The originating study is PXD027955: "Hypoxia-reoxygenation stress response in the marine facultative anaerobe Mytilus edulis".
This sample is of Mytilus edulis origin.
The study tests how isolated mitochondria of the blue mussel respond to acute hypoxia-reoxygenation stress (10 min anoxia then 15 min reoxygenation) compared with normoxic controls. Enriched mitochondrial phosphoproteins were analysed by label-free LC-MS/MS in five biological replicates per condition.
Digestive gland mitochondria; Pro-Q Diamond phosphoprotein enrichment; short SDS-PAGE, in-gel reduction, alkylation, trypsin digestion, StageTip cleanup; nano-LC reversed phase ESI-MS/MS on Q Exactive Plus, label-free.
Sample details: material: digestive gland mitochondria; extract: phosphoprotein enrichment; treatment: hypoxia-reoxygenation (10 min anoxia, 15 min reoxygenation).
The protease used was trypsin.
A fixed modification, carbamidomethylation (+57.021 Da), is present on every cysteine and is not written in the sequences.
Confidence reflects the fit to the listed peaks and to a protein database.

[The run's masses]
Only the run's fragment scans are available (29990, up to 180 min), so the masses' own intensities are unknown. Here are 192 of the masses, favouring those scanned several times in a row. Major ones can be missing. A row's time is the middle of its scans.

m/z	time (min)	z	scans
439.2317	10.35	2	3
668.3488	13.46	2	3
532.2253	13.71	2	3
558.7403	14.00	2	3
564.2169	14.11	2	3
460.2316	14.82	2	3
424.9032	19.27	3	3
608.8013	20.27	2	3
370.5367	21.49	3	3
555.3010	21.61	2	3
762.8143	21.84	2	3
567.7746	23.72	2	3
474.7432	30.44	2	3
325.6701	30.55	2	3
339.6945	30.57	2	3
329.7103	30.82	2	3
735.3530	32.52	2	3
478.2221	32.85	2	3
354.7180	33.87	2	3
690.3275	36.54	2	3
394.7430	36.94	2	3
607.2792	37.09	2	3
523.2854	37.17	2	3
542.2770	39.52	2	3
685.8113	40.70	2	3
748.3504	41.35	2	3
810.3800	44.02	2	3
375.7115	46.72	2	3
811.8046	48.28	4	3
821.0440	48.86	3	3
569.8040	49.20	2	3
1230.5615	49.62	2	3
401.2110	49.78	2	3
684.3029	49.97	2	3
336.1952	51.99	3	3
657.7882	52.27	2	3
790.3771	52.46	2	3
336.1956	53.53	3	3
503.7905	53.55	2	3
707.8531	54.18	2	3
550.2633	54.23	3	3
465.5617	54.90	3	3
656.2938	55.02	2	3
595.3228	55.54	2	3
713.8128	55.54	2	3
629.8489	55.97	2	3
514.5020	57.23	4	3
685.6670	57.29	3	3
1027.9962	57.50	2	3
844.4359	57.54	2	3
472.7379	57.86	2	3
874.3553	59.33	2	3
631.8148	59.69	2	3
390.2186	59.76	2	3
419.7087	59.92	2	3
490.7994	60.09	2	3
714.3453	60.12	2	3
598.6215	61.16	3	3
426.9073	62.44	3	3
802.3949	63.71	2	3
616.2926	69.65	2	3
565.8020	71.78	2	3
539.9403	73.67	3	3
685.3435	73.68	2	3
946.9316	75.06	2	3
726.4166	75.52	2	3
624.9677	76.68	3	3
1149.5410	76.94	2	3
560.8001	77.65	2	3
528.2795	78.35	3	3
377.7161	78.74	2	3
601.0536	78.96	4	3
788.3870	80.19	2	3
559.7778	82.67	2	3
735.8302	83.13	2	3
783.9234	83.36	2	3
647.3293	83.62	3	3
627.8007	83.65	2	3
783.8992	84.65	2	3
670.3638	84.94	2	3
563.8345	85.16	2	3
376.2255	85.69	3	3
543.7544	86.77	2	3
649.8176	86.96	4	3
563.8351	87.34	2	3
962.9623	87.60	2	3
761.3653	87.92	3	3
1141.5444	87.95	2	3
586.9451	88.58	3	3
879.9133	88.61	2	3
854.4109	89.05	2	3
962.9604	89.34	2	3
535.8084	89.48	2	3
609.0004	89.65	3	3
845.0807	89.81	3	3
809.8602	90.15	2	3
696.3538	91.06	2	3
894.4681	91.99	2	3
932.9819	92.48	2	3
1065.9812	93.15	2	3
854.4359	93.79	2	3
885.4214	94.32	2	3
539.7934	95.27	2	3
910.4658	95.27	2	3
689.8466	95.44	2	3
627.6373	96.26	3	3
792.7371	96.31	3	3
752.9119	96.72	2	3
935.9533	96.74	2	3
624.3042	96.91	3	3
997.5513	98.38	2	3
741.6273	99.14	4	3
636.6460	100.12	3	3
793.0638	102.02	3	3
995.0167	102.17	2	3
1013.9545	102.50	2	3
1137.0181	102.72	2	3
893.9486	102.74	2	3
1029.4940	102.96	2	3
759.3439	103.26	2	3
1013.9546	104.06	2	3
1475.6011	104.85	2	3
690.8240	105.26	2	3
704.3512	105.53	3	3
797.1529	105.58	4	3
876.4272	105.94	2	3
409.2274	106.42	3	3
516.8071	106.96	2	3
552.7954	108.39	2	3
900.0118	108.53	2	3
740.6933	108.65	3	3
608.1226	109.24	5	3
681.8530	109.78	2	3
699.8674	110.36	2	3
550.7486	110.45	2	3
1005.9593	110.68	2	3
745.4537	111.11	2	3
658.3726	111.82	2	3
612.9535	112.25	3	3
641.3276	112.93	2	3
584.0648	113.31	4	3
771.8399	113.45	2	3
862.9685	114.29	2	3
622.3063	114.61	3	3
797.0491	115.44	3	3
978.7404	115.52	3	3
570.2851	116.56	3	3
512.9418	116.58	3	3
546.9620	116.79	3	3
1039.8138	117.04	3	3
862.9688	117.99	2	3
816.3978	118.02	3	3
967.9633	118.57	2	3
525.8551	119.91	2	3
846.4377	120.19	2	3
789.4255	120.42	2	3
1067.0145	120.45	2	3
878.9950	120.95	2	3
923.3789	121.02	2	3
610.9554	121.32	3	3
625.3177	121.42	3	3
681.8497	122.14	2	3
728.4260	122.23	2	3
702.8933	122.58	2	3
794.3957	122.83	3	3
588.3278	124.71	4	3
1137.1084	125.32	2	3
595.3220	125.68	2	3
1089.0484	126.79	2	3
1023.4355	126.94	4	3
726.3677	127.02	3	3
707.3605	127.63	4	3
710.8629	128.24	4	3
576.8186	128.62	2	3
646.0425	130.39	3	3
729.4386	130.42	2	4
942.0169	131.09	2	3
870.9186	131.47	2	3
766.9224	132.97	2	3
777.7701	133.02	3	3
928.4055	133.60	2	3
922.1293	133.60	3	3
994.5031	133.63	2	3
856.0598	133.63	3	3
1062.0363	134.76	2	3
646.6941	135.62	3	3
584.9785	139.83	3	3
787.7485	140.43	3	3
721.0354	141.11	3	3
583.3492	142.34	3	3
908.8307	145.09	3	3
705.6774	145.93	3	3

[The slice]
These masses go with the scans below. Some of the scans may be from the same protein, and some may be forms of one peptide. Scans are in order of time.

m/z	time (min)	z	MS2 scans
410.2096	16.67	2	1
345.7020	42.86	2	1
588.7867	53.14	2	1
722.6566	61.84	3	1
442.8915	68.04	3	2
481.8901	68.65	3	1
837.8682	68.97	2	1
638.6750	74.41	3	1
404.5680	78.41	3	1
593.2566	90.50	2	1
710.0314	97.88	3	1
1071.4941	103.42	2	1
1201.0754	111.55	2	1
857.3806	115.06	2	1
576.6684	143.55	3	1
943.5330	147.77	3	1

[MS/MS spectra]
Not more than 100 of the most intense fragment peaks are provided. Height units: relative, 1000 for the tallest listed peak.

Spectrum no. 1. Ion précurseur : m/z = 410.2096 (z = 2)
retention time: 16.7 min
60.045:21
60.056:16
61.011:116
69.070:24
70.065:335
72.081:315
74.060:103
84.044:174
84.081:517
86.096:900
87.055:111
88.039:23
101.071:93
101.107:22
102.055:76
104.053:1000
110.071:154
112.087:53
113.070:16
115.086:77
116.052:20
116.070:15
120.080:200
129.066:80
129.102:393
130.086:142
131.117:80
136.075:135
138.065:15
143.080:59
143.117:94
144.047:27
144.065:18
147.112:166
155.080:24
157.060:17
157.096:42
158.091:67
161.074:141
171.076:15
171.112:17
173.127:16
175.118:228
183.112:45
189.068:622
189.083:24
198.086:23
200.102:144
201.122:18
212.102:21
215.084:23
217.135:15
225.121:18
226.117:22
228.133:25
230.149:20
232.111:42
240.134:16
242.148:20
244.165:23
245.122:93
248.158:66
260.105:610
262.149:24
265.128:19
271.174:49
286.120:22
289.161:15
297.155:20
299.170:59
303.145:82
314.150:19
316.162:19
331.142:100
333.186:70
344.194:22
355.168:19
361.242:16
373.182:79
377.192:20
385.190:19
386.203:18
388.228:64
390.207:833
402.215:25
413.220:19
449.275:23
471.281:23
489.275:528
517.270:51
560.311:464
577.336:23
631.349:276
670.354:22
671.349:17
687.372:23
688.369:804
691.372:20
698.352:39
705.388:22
Matched peaks: 60.045 is imm. S, 72.081 is imm. V, 101.071 is internal-GA-CO, 104.053 is imm. M, 112.087 is imm. R-NH3, 115.086 is internal-AA-CO, 129.066 is internal-GA, 129.102 is internal-VG-CO, 143.080 is internal-AA, 143.117 is internal-AV-CO, 157.096 is internal-VG, 158.091 is y1-NH3, 161.074 is a2, 171.112 is internal-AV, 175.118 is y1, 189.068 is b2, 200.102 is internal-GAA, 228.133 is internal-AVG, 232.111 is a3, 242.148 is internal-AAV, 245.122 is y2-NH3, 260.105 is b3, 262.149 is y2, 299.170 is internal-GAAV, 303.145 is a4, 316.162 is y3-NH3, 331.142 is b4, 333.186 is y3, 373.182 is y4-NH3, 390.207 is y4, 489.275 is y5, 560.311 is y6, 631.349 is y7, 670.354 is y8-H2O, 671.349 is y8-NH3, 688.369 is y8
Suggested sequence: MGAAVGASR
Confidence in the match: 99%
Also possible: none
Protein: FixB (MEDL_53655, A0A8S3U590)

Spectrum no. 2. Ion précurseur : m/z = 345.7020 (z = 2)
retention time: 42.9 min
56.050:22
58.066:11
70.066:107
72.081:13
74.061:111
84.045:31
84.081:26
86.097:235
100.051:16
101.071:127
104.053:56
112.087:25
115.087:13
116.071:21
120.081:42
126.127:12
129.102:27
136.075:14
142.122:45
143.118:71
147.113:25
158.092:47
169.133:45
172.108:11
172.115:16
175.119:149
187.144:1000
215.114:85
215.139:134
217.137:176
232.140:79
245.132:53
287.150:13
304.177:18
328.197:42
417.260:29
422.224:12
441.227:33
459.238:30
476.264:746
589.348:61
Matched peaks: nothing assigned
Suggested sequence: no confident match

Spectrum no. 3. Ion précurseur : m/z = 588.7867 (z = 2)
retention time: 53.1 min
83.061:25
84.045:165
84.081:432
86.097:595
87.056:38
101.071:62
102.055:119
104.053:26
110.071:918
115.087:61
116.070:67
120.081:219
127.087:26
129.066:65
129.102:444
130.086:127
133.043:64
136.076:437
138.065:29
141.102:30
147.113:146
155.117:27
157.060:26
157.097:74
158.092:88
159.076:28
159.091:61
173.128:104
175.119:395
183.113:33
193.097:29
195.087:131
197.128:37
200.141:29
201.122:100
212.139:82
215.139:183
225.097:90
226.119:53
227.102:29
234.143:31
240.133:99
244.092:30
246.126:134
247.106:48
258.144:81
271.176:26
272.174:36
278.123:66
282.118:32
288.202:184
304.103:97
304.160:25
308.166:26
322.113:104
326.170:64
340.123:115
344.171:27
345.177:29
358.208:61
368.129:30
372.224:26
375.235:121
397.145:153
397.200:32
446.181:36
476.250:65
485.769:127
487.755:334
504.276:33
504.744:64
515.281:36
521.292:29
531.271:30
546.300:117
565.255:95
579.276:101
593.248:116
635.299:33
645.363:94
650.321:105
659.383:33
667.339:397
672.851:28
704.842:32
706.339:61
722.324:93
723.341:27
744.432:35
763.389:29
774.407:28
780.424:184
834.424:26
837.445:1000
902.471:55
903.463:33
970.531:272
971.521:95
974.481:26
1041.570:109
Matched peaks: 84.045 is imm. E-H2O, 86.097 is imm. L/I, 102.055 is imm. E, 110.071 is imm. H, 136.076 is imm. Y, 158.092 is y1-NH3, 173.128 is internal-SL-CO, 175.119 is y1, 183.113 is internal-SL-H2O, 195.087 is internal-HG, 201.122 is internal-SL, 225.097 is internal-SH, 271.176 is y2-NH3, 282.118 is internal-SHG, 288.202 is y2, 322.113 is b3-H2O, 340.123 is b3, 358.208 is y3-NH3, 375.235 is y3, 397.145 is b4, 487.755 is y8++, 504.276 is y4, 531.271 is y9++, 667.339 is y5, 780.424 is y6, 837.445 is y7
Suggested sequence: DSHGIYESLR
Confidence in the match: 99%
Also possible: none
Protein: Uncharacterized protein (MEDL_50514, A0A8S3U353)

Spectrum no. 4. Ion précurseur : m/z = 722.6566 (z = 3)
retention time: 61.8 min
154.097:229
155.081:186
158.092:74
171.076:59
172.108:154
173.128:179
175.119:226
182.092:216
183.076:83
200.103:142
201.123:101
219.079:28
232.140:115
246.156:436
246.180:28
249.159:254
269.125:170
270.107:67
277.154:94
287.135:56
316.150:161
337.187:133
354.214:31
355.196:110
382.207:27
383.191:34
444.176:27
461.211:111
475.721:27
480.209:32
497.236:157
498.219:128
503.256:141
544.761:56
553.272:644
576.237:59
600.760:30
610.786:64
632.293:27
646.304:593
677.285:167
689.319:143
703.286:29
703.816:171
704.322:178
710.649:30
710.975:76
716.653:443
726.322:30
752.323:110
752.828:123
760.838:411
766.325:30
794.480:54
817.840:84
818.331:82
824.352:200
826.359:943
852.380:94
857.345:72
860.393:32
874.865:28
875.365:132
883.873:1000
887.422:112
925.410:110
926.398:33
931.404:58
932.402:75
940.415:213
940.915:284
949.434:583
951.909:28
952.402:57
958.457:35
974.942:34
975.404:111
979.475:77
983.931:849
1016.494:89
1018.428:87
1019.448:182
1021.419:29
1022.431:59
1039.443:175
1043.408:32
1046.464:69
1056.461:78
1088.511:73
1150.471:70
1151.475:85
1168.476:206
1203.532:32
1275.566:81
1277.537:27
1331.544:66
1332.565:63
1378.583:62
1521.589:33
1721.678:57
Matched peaks: 158.092 is y1-NH3, 172.108 is a2, 173.128 is internal-SL-CO, 175.119 is y1, 182.092 is b2-H2O, 183.076 is b2-NH3, 200.103 is b2, 201.123 is internal-SL, 246.156 is y2, 269.125 is b3-H2O, 270.107 is b3-NH3, 287.135 is b3, 316.150 is internal-SLD, 382.207 is b4-H2O, 383.191 is b4-NH3, 497.236 is b5-H2O, 498.219 is b5-NH3, 503.256 is y4, 544.761 is y9-NH3++, 553.272 is y9++, 610.786 is y10++, 632.293 is y5, 646.304 is y11++, 689.319 is y6, 703.816 is y12++, 704.322 is y12++ isotope, 716.653 is precursor-H2O+++, 752.323 is y13-NH3++, 752.828 is y13-NH3++ isotope, 760.838 is y13++, 817.840 is y14-NH3++, 826.359 is y14++, 852.380 is y7, 857.345 is b8-H2O, 874.865 is y15-H2O++, 883.873 is y15++, 931.404 is y16-H2O++, 932.402 is y8-NH3, 940.415 is y16++, 940.915 is y16++ isotope, 949.434 is y8, 983.931 is y17++, 1019.448 is y18++, 1043.408 is b10-H2O, 1088.511 is y9-NH3, 1203.532 is y10-NH3
Suggested sequence: QASLDMNDADRPYGEQEAR
Confidence in the match: 99%
Also possible: none
Protein: UBE2Q (MEDL_34767, A0A8S3SRH1)

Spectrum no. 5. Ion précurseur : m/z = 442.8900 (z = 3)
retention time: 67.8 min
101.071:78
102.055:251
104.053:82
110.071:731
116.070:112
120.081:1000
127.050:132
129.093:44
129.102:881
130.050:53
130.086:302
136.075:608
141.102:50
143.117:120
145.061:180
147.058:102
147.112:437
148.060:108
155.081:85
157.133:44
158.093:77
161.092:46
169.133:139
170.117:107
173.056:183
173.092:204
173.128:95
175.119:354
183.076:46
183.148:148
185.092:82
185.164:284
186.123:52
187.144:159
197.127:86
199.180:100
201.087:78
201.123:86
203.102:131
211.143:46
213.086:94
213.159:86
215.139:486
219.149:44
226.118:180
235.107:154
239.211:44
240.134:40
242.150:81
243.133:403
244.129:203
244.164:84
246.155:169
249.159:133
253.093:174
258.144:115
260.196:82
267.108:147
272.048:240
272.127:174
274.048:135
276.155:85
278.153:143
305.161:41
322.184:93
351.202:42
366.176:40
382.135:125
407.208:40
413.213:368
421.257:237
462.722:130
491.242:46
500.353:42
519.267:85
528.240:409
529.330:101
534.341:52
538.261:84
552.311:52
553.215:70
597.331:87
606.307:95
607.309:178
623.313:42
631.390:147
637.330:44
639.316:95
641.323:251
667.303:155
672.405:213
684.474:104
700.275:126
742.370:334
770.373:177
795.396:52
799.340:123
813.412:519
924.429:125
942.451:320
Matched peaks: 102.055 is imm. E, 110.071 is imm. H, 129.102 is y1-H2O, 130.086 is y1-NH3, 145.061 is a2, 147.112 is y1, 173.056 is b2, 244.129 is a3, 258.144 is y2-H2O, 272.127 is b3, 276.155 is y2, 366.176 is internal-IDH, 382.135 is internal-DHE, 407.208 is y7++, 413.213 is y3, 462.722 is y8-H2O++, 519.267 is y9-H2O++, 528.240 is y4, 623.313 is y5-H2O, 641.323 is y5, 742.370 is y6, 795.396 is y7-H2O, 813.412 is y7, 942.451 is y8
Suggested sequence: DGVIEATIDHEK
Confidence in the match: 99%
Also possible: none
Protein: PSMD3 (MEDL_17402, A0A8S3R5F4)

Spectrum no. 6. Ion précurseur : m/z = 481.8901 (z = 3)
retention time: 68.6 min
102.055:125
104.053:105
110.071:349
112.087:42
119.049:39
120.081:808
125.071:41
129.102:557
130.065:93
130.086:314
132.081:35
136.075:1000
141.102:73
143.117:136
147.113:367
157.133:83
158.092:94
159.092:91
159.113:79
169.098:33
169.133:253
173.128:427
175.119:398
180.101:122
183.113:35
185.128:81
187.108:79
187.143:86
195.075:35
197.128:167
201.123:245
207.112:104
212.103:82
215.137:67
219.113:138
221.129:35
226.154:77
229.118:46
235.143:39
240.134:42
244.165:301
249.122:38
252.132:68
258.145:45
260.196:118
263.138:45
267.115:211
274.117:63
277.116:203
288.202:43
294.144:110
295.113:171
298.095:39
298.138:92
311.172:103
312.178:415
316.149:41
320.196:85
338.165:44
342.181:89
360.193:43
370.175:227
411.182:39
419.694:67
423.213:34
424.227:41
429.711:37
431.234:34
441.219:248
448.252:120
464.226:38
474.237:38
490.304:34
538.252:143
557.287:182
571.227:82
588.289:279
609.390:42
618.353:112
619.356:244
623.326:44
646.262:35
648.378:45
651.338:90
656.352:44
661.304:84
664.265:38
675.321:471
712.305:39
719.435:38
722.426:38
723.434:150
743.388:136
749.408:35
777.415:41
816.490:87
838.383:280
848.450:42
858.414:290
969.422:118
Matched peaks: 102.055 is imm. E, 104.053 is imm. M, 110.071 is imm. H, 112.087 is imm. R-NH3, 120.081 is imm. F, 136.075 is imm. Y, 158.092 is y1-NH3, 175.119 is y1, 195.075 is b2-NH3, 212.103 is b2, 294.144 is b3-NH3, 311.172 is b3, 312.178 is y2, 338.165 is y5++, 360.193 is internal-PVY, 411.182 is y6-NH3++, 419.694 is y6++, 423.213 is y3-H2O, 441.219 is y3, 474.237 is b4, 588.289 is y4, 675.321 is y5, 838.383 is y6, 969.422 is y7
Suggested sequence: NPVYMYSFEHR via the M+1 peak
Confidence in the match: 99%
Also possible: none
Protein: Carboxylic ester hydrolase (MEDL_36423, A0A8S3SWT0)

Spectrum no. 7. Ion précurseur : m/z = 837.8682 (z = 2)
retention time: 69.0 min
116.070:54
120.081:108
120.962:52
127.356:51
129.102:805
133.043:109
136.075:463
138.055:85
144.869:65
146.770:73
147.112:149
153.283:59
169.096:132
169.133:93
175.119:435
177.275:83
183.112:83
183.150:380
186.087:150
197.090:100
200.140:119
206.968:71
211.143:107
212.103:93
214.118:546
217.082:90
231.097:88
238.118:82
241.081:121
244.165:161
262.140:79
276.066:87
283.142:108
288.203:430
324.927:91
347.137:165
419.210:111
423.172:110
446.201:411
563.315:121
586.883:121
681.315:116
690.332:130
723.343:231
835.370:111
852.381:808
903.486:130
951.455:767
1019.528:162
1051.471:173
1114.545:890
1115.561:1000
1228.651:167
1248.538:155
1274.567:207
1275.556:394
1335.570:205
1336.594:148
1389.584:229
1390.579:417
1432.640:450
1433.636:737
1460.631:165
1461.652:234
Matched peaks: 133.043 is imm. C(cam), 136.075 is imm. Y, 175.119 is y1, 197.090 is b2-NH3, 214.118 is b2, 423.172 is internal-CYV, 563.315 is y5, 723.343 is y6, 835.370 is y7-NH3, 852.381 is y7, 951.455 is y8, 1389.584 is y11, 1390.579 is y11 isotope
Suggested sequence: VNADCYVECSSLTR via the M+1 peak
Confidence in the match: 99%
Also possible: none
Protein: CDC42 (MEDL_1716, A0A8S3PQX7)

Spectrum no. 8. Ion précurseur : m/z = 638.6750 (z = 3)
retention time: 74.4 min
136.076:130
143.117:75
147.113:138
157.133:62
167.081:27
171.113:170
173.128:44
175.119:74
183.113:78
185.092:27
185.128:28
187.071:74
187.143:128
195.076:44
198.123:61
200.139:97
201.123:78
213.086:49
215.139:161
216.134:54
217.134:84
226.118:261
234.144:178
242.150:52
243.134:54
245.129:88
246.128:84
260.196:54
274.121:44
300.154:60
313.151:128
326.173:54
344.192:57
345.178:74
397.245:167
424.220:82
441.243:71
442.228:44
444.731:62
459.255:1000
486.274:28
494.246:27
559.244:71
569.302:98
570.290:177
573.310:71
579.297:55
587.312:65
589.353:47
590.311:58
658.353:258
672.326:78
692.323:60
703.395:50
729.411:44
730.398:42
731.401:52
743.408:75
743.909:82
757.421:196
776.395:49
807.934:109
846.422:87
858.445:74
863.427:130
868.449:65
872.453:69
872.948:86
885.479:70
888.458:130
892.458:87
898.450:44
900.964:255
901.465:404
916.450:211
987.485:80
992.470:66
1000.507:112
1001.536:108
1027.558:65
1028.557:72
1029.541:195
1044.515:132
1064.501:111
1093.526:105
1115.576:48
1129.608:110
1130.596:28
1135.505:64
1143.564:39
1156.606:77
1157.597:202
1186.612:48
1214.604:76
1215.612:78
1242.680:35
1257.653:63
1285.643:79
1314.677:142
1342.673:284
Matched peaks: 143.117 is a2, 147.113 is y1, 171.113 is b2, 187.071 is internal-GE, 198.123 is internal-QP-CO, 216.134 is y2-H2O, 217.134 is internal-PF-CO, 226.118 is internal-QP, 234.144 is y2, 242.150 is internal-LQ, 245.129 is internal-PF, 300.154 is b3, 313.151 is internal-PQS, 344.192 is y3-H2O, 345.178 is y3-NH3, 441.243 is y4-H2O, 442.228 is y4-NH3, 459.255 is y4, 486.274 is internal-PFLQ, 569.302 is y5-H2O, 570.290 is y5-NH3, 573.310 is y10++, 579.297 is b10++, 587.312 is y5, 658.353 is y6, 672.326 is b6, 743.408 is y13++, 743.909 is y13++ isotope, 757.421 is y7, 807.934 is y14++, 868.449 is y8-NH3, 872.453 is y15++, 872.948 is y15++ isotope, 885.479 is y8, 888.458 is a8, 892.458 is y16-NH3++, 898.450 is b8-H2O, 900.964 is y16++, 901.465 is y16++ isotope, 916.450 is b8, 1001.536 is a9, 1029.541 is b9, 1157.597 is b10, 1242.680 is y11
Suggested sequence: LGEESRPFLQVAQPQSK
Confidence in the match: 99%
Also possible: none
Protein: SLC16A14 (MEDL_10389, A0A8S3QJI9)

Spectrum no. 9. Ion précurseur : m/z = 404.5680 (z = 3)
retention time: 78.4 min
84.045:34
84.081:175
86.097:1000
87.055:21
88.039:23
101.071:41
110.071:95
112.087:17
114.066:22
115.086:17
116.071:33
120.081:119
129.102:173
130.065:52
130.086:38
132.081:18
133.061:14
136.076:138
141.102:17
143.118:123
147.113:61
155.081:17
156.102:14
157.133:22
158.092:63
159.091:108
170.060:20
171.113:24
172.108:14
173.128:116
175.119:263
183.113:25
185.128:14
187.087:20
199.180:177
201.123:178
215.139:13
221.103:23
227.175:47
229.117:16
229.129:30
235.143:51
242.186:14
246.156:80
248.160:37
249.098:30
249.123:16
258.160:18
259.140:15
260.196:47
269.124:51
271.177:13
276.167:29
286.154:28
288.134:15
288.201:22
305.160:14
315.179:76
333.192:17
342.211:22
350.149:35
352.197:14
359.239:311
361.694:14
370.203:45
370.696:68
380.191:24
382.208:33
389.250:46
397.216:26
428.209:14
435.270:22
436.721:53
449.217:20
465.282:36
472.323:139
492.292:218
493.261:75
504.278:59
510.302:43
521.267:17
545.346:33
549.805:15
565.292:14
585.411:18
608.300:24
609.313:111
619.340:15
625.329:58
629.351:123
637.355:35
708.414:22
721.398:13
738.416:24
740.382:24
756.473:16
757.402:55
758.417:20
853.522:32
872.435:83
Matched peaks: 84.045 is imm. Q-NH3, 86.097 is imm. L/I, 88.039 is imm. D, 101.071 is imm. Q, 110.071 is imm. H, 112.087 is imm. R-NH3, 120.081 is imm. F, 158.092 is y1-NH3, 175.119 is y1, 199.180 is a2, 227.175 is b2, 271.177 is y2-NH3, 288.201 is y2, 315.179 is y5++, 370.696 is y6-NH3++, 428.209 is y7-NH3++, 435.270 is y3, 436.721 is y7++, 492.292 is y4, 493.261 is y8++, 549.805 is y9++, 629.351 is y5, 740.382 is y6-NH3, 757.402 is y6, 872.435 is y7
Suggested sequence: ILLDQHGFIR
Confidence in the match: 99%
Also possible: none
Protein: Protein IMPACT,Protein IMPACT-A (MEDL_28234, A0A8S3RZP3)
Likely interfering peptide: DIKPGNLLLAR [z=3] - 229.117 is b2, 246.156 is y2, 359.239 is y3, 472.323 is y4, 585.411 is y5, 625.329 is b6, 738.416 is b7, 756.473 is y7, 853.522 is y8

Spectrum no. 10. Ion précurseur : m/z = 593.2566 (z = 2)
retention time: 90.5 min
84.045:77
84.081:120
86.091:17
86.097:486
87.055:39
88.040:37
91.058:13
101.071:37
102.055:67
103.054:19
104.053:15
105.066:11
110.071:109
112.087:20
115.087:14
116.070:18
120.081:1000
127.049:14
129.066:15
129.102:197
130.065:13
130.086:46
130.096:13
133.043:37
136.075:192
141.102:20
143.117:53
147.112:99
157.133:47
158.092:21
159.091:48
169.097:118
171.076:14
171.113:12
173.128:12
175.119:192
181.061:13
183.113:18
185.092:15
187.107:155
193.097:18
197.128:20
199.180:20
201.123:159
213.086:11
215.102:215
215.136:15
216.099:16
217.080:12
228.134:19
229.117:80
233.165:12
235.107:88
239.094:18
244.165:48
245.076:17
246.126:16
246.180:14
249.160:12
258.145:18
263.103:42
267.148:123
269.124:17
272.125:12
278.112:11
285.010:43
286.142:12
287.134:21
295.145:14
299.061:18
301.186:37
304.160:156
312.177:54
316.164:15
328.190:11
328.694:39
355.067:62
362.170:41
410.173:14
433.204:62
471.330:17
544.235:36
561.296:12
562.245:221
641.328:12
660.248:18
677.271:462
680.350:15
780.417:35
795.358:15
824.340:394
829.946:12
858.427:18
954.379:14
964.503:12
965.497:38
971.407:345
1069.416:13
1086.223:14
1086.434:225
Matched peaks: 84.045 is imm. E-H2O, 88.040 is imm. D, 102.055 is imm. E, 112.087 is imm. R-NH3, 120.081 is imm. F, 158.092 is y1-NH3, 175.119 is y1, 187.107 is a2, 215.102 is b2, 217.080 is internal-DE-CO, 235.107 is internal-DF-CO, 245.076 is internal-DE, 263.103 is internal-DF, 267.148 is internal-FF-CO, 287.134 is y2-NH3, 295.145 is internal-FF, 304.160 is y2, 362.170 is b3, 410.173 is internal-DFF, 433.204 is y3, 544.235 is y4-H2O, 562.245 is y4, 660.248 is y5-NH3, 677.271 is y5, 824.340 is y6, 954.379 is y7-NH3, 971.407 is y7, 1069.416 is y8-NH3, 1086.434 is y8
Suggested sequence: VDFFDEEER
Confidence in the match: 99%
Also possible: none
Protein: UBE2Q (MEDL_34767, A0A8S3SRH1)

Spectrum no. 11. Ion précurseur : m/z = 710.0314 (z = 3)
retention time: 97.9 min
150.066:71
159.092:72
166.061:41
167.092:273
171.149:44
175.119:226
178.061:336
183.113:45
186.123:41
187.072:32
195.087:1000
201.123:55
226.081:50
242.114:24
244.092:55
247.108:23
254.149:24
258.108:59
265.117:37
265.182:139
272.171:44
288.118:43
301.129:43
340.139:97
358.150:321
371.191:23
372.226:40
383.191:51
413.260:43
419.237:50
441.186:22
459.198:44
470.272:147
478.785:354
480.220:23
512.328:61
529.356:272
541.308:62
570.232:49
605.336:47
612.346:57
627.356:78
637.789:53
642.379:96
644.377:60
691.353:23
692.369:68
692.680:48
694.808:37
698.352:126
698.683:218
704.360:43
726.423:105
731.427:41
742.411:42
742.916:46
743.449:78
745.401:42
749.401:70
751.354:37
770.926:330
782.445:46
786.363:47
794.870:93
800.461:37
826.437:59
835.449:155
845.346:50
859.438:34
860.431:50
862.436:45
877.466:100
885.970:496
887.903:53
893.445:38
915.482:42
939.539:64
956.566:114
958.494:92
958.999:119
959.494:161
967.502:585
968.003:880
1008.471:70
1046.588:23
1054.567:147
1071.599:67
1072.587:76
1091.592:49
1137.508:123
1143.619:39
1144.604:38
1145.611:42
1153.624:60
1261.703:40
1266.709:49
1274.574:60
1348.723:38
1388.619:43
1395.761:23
Matched peaks: 167.092 is a2, 175.119 is y1, 187.072 is internal-EG, 195.087 is b2, 247.108 is internal-YT-H2O, 258.108 is internal-EGA, 265.117 is internal-YT, 265.182 is y4++, 288.118 is internal-TEG, 301.129 is internal-HY, 340.139 is b3-H2O, 358.150 is b3, 371.191 is internal-GAEL, 372.226 is y6++, 413.260 is y3-NH3, 441.186 is b4-H2O, 459.198 is b4, 470.272 is y8-NH3++, 478.785 is y8++, 512.328 is y4-NH3, 529.356 is y4, 570.232 is b5-H2O, 627.356 is y5-NH3, 642.379 is y11++, 644.377 is y5, 704.360 is precursor-NH3+++, 726.423 is y6-NH3, 742.411 is y13++, 742.916 is y13++ isotope, 743.449 is y6, 770.926 is y14++, 826.437 is y15-H2O++, 835.449 is y15++, 845.346 is b8, 877.466 is y16-NH3++, 885.970 is y16++, 939.539 is y8-NH3, 956.566 is y8, 958.494 is y17-H2O++, 958.999 is y17-NH3++, 959.494 is y17-NH3++ isotope, 967.502 is y17++, 968.003 is y17++ isotope, 1054.567 is y9-NH3, 1071.599 is y9, 1153.624 is y10-NH3, 1266.709 is y11-NH3, 1395.761 is y12-NH3
Suggested sequence: GHYTEGAELVDNVVDVVRR
Confidence in the match: 75%
Also possible: none

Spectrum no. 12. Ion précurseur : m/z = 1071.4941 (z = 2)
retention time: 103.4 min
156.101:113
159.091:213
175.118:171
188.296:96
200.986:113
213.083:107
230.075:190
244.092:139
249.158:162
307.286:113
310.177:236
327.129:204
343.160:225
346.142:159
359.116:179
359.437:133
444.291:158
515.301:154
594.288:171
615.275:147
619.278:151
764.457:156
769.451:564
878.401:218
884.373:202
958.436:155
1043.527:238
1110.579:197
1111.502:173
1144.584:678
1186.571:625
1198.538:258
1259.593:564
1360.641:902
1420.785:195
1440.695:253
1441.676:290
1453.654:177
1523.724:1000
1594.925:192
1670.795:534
Matched peaks: 175.118 is y1, 230.075 is internal-ND, 343.160 is b3, 359.116 is internal-NDE, 444.291 is y4, 619.278 is b5, 769.451 is y7, 1043.527 is y9, 1144.584 is y10, 1259.593 is y11, 1360.641 is y12, 1523.724 is y13, 1670.795 is y14
Suggested sequence: INDEFYTDTCNPEVLVGR
Confidence in the match: 99%
Also possible: none
Protein: TRAPPC9 (MEDL_25064, A0A8S3RS88)

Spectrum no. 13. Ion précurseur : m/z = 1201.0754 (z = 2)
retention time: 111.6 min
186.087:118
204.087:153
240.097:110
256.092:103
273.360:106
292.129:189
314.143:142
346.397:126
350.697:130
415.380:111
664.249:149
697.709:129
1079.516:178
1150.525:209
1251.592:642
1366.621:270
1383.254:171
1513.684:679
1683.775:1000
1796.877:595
Matched peaks: 186.087 is b2, 292.129 is internal-QY, 314.143 is b3, 1079.516 is y9, 1251.592 is b11, 1366.621 is y12, 1513.684 is y13, 1683.775 is y15, 1796.877 is y16
Suggested sequence: GQQYQLGLFDTAGQEEYQGLR
Confidence in the match: 90%
Also possible: none
Protein: CDC42 (MEDL_1716, A0A8S3PQX7)

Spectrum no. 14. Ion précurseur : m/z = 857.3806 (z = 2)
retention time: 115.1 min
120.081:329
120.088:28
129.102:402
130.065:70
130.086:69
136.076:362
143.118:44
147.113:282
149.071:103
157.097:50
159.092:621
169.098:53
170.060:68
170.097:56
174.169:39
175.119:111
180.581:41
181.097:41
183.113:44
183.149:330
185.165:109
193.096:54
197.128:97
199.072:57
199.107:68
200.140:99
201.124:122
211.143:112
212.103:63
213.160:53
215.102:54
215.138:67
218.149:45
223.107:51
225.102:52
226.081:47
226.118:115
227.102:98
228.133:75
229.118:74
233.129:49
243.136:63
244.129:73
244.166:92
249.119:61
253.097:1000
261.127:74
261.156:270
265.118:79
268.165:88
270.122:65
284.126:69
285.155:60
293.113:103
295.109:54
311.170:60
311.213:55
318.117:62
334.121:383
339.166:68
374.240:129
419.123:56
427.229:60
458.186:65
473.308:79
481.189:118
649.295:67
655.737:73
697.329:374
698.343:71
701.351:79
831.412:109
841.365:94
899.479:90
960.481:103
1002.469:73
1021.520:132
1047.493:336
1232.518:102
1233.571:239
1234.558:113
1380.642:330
Matched peaks: 120.081 is imm. F, 129.102 is y1-H2O, 130.086 is y1-NH3, 147.113 is y1, 159.092 is imm. W, 244.129 is y2-NH3, 261.156 is y2, 270.122 is b2-CH4SO, 334.121 is b2, 374.240 is y3, 458.186 is internal-NEDV, 473.308 is y4, 481.189 is b3, 831.412 is y7, 1047.493 is y9, 1233.571 is y10, 1380.642 is y11
Suggested sequence: WM(+15.99)FWSENEDVLNK
Confidence in the match: 99%
Also possible: none
Protein: UBE2Q (MEDL_34767, A0A8S3SRH1)

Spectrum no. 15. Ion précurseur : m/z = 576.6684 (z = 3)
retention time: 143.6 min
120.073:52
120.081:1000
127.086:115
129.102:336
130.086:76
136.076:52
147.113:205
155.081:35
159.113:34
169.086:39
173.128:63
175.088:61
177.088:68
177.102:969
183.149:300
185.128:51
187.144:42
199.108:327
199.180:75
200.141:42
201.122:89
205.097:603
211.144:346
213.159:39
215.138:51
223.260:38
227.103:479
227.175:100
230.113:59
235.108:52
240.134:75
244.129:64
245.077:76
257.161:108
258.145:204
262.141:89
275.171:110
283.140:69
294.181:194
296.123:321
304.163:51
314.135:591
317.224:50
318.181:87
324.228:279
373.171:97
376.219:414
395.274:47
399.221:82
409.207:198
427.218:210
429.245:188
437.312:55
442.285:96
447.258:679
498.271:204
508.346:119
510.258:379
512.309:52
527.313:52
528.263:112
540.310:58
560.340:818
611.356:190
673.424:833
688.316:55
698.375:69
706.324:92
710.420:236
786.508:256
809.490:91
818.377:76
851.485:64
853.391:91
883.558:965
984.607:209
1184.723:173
Matched peaks: 120.081 is imm. F, 129.102 is y1-H2O, 130.086 is y1-NH3, 147.113 is y1, 173.128 is internal-SL-CO, 177.102 is a2, 183.149 is internal-LP-CO, 185.128 is internal-LA, 187.144 is internal-LT-CO, 199.108 is internal-TP, 199.180 is internal-LL-CO, 201.122 is internal-SL, 205.097 is b2, 211.144 is internal-LP, 215.138 is internal-LT, 227.103 is internal-PE, 227.175 is internal-LL, 230.113 is internal-TQ, 257.161 is y2-H2O, 258.145 is y2-NH3, 275.171 is y2, 296.123 is internal-PES-H2O, 314.135 is internal-PES, 318.181 is b3, 324.228 is internal-PLL, 376.219 is y3, 399.221 is internal-SLTP, 427.218 is internal-LPES, 429.245 is y4-H2O, 437.312 is internal-PLLL, 442.285 is y8++, 447.258 is y4, 508.346 is internal-PLLLA, 528.263 is internal-PESLT, 560.340 is y5, 673.424 is y6, 786.508 is y7, 883.558 is y8, 984.607 is y9, 1184.723 is y11
Suggested sequence: GFLPESLTPLLLATQK
Confidence in the match: 99%
Also possible: none
Protein: FixB (MEDL_53655, A0A8S3U590)
Likely interfering peptide: AMIEKDEVVVIGFFK [z=3] - 294.181 is y2, 498.271 is y4, 611.356 is y5, 710.420 is y6, 809.490 is y7

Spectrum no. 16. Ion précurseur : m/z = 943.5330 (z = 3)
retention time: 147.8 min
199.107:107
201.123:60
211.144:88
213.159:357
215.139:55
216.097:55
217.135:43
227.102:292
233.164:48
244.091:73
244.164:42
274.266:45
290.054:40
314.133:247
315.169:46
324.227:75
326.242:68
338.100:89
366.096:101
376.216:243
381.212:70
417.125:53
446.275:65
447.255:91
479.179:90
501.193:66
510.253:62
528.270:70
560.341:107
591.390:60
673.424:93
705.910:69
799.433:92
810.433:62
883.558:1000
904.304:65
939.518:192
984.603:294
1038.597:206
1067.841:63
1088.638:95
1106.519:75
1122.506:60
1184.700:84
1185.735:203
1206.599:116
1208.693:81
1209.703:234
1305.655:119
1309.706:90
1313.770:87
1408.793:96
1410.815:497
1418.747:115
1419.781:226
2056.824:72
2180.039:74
Relative to scan 15, the neutral mass is about 1100.59 Da heavier. Recurring here: that scan's y3, y4, y5, y6, y8 and y9. Moved by the same mass: scan 15's b3 to 1418.747 (b13 here).
Matched peaks: 199.107 is internal-TP, 201.123 is internal-SL, 211.144 is internal-LP, 213.159 is b2, 215.139 is internal-LT, 216.097 is internal-NE-CO, 227.102 is internal-PE, 244.091 is internal-NE, 314.133 is internal-PES, 324.227 is internal-PLL, 326.242 is b3, 376.216 is y3, 446.275 is internal-KGFL, 447.255 is y4, 560.341 is y5, 673.424 is y6, 705.910 is y13++, 883.558 is y8, 984.603 is y9, 1313.770 is y12, 1410.815 is y13, 1418.747 is b13
Suggested sequence: VLLADNEAFKGFLPESLTPLLLATQK
Confidence in the match: 90%
Also possible: none
Protein: FixB (MEDL_53655, A0A8S3U590)

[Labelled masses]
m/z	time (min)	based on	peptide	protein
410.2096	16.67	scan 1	MGAAVGASR	FixB (A0A8S3U590)
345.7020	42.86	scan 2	unknown	-
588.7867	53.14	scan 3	DSHGIYESLR	Uncharacterized protein (A0A8S3U353)
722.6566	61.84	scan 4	QASLDMNDADRPYGEQEAR	UBE2Q (A0A8S3SRH1)
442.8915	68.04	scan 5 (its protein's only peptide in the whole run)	DGVIEATIDHEK	PSMD3 (A0A8S3R5F4) (rests on one peptide)
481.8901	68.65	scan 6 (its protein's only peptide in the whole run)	NPVYMYSFEHR via the M+1 peak	Carboxylic ester hydrolase (A0A8S3SWT0) (rests on one peptide)
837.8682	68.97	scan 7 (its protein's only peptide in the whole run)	VNADCYVECSSLTR via the M+1 peak	CDC42 (A0A8S3PQX7) (rests on one peptide)
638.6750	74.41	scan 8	LGEESRPFLQVAQPQSK	SLC16A14 (A0A8S3QJI9)
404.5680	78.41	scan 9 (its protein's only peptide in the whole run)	ILLDQHGFIR	Protein IMPACT,Protein IMPACT-A (A0A8S3RZP3) (rests on one peptide)
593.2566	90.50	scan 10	VDFFDEEER	UBE2Q (A0A8S3SRH1)
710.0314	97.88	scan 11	GHYTEGAELVDNVVDVVRR (uncertain)	-
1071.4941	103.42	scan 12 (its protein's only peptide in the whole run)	INDEFYTDTCNPEVLVGR	TRAPPC9 (A0A8S3RS88) (rests on one peptide)
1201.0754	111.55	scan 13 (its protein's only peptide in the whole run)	GQQYQLGLFDTAGQEEYQGLR	CDC42 (A0A8S3PQX7) (rests on one peptide)
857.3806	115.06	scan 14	WM(+15.99)FWSENEDVLNK	UBE2Q (A0A8S3SRH1)
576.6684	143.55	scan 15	GFLPESLTPLLLATQK	FixB (A0A8S3U590)
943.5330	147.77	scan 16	VLLADNEAFKGFLPESLTPLLLATQK	FixB (A0A8S3U590)

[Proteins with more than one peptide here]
- Scans 1, 15 and 16: 3 peptides of FixB (MEDL_53655, A0A8S3U590). These scans cover residues 78-103 and 227-235 of its 417 residues.
- Scans 4, 10 and 14: 3 peptides of UBE2Q (MEDL_34767, A0A8S3SRH1). These scans cover residues 23-31, 64-76 and 623-641 of its 655 residues.
- Scans 7 and 13: 2 peptides of CDC42 (MEDL_1716, A0A8S3PQX7). These scans cover residues 54-74 and 155-168 of its 201 residues.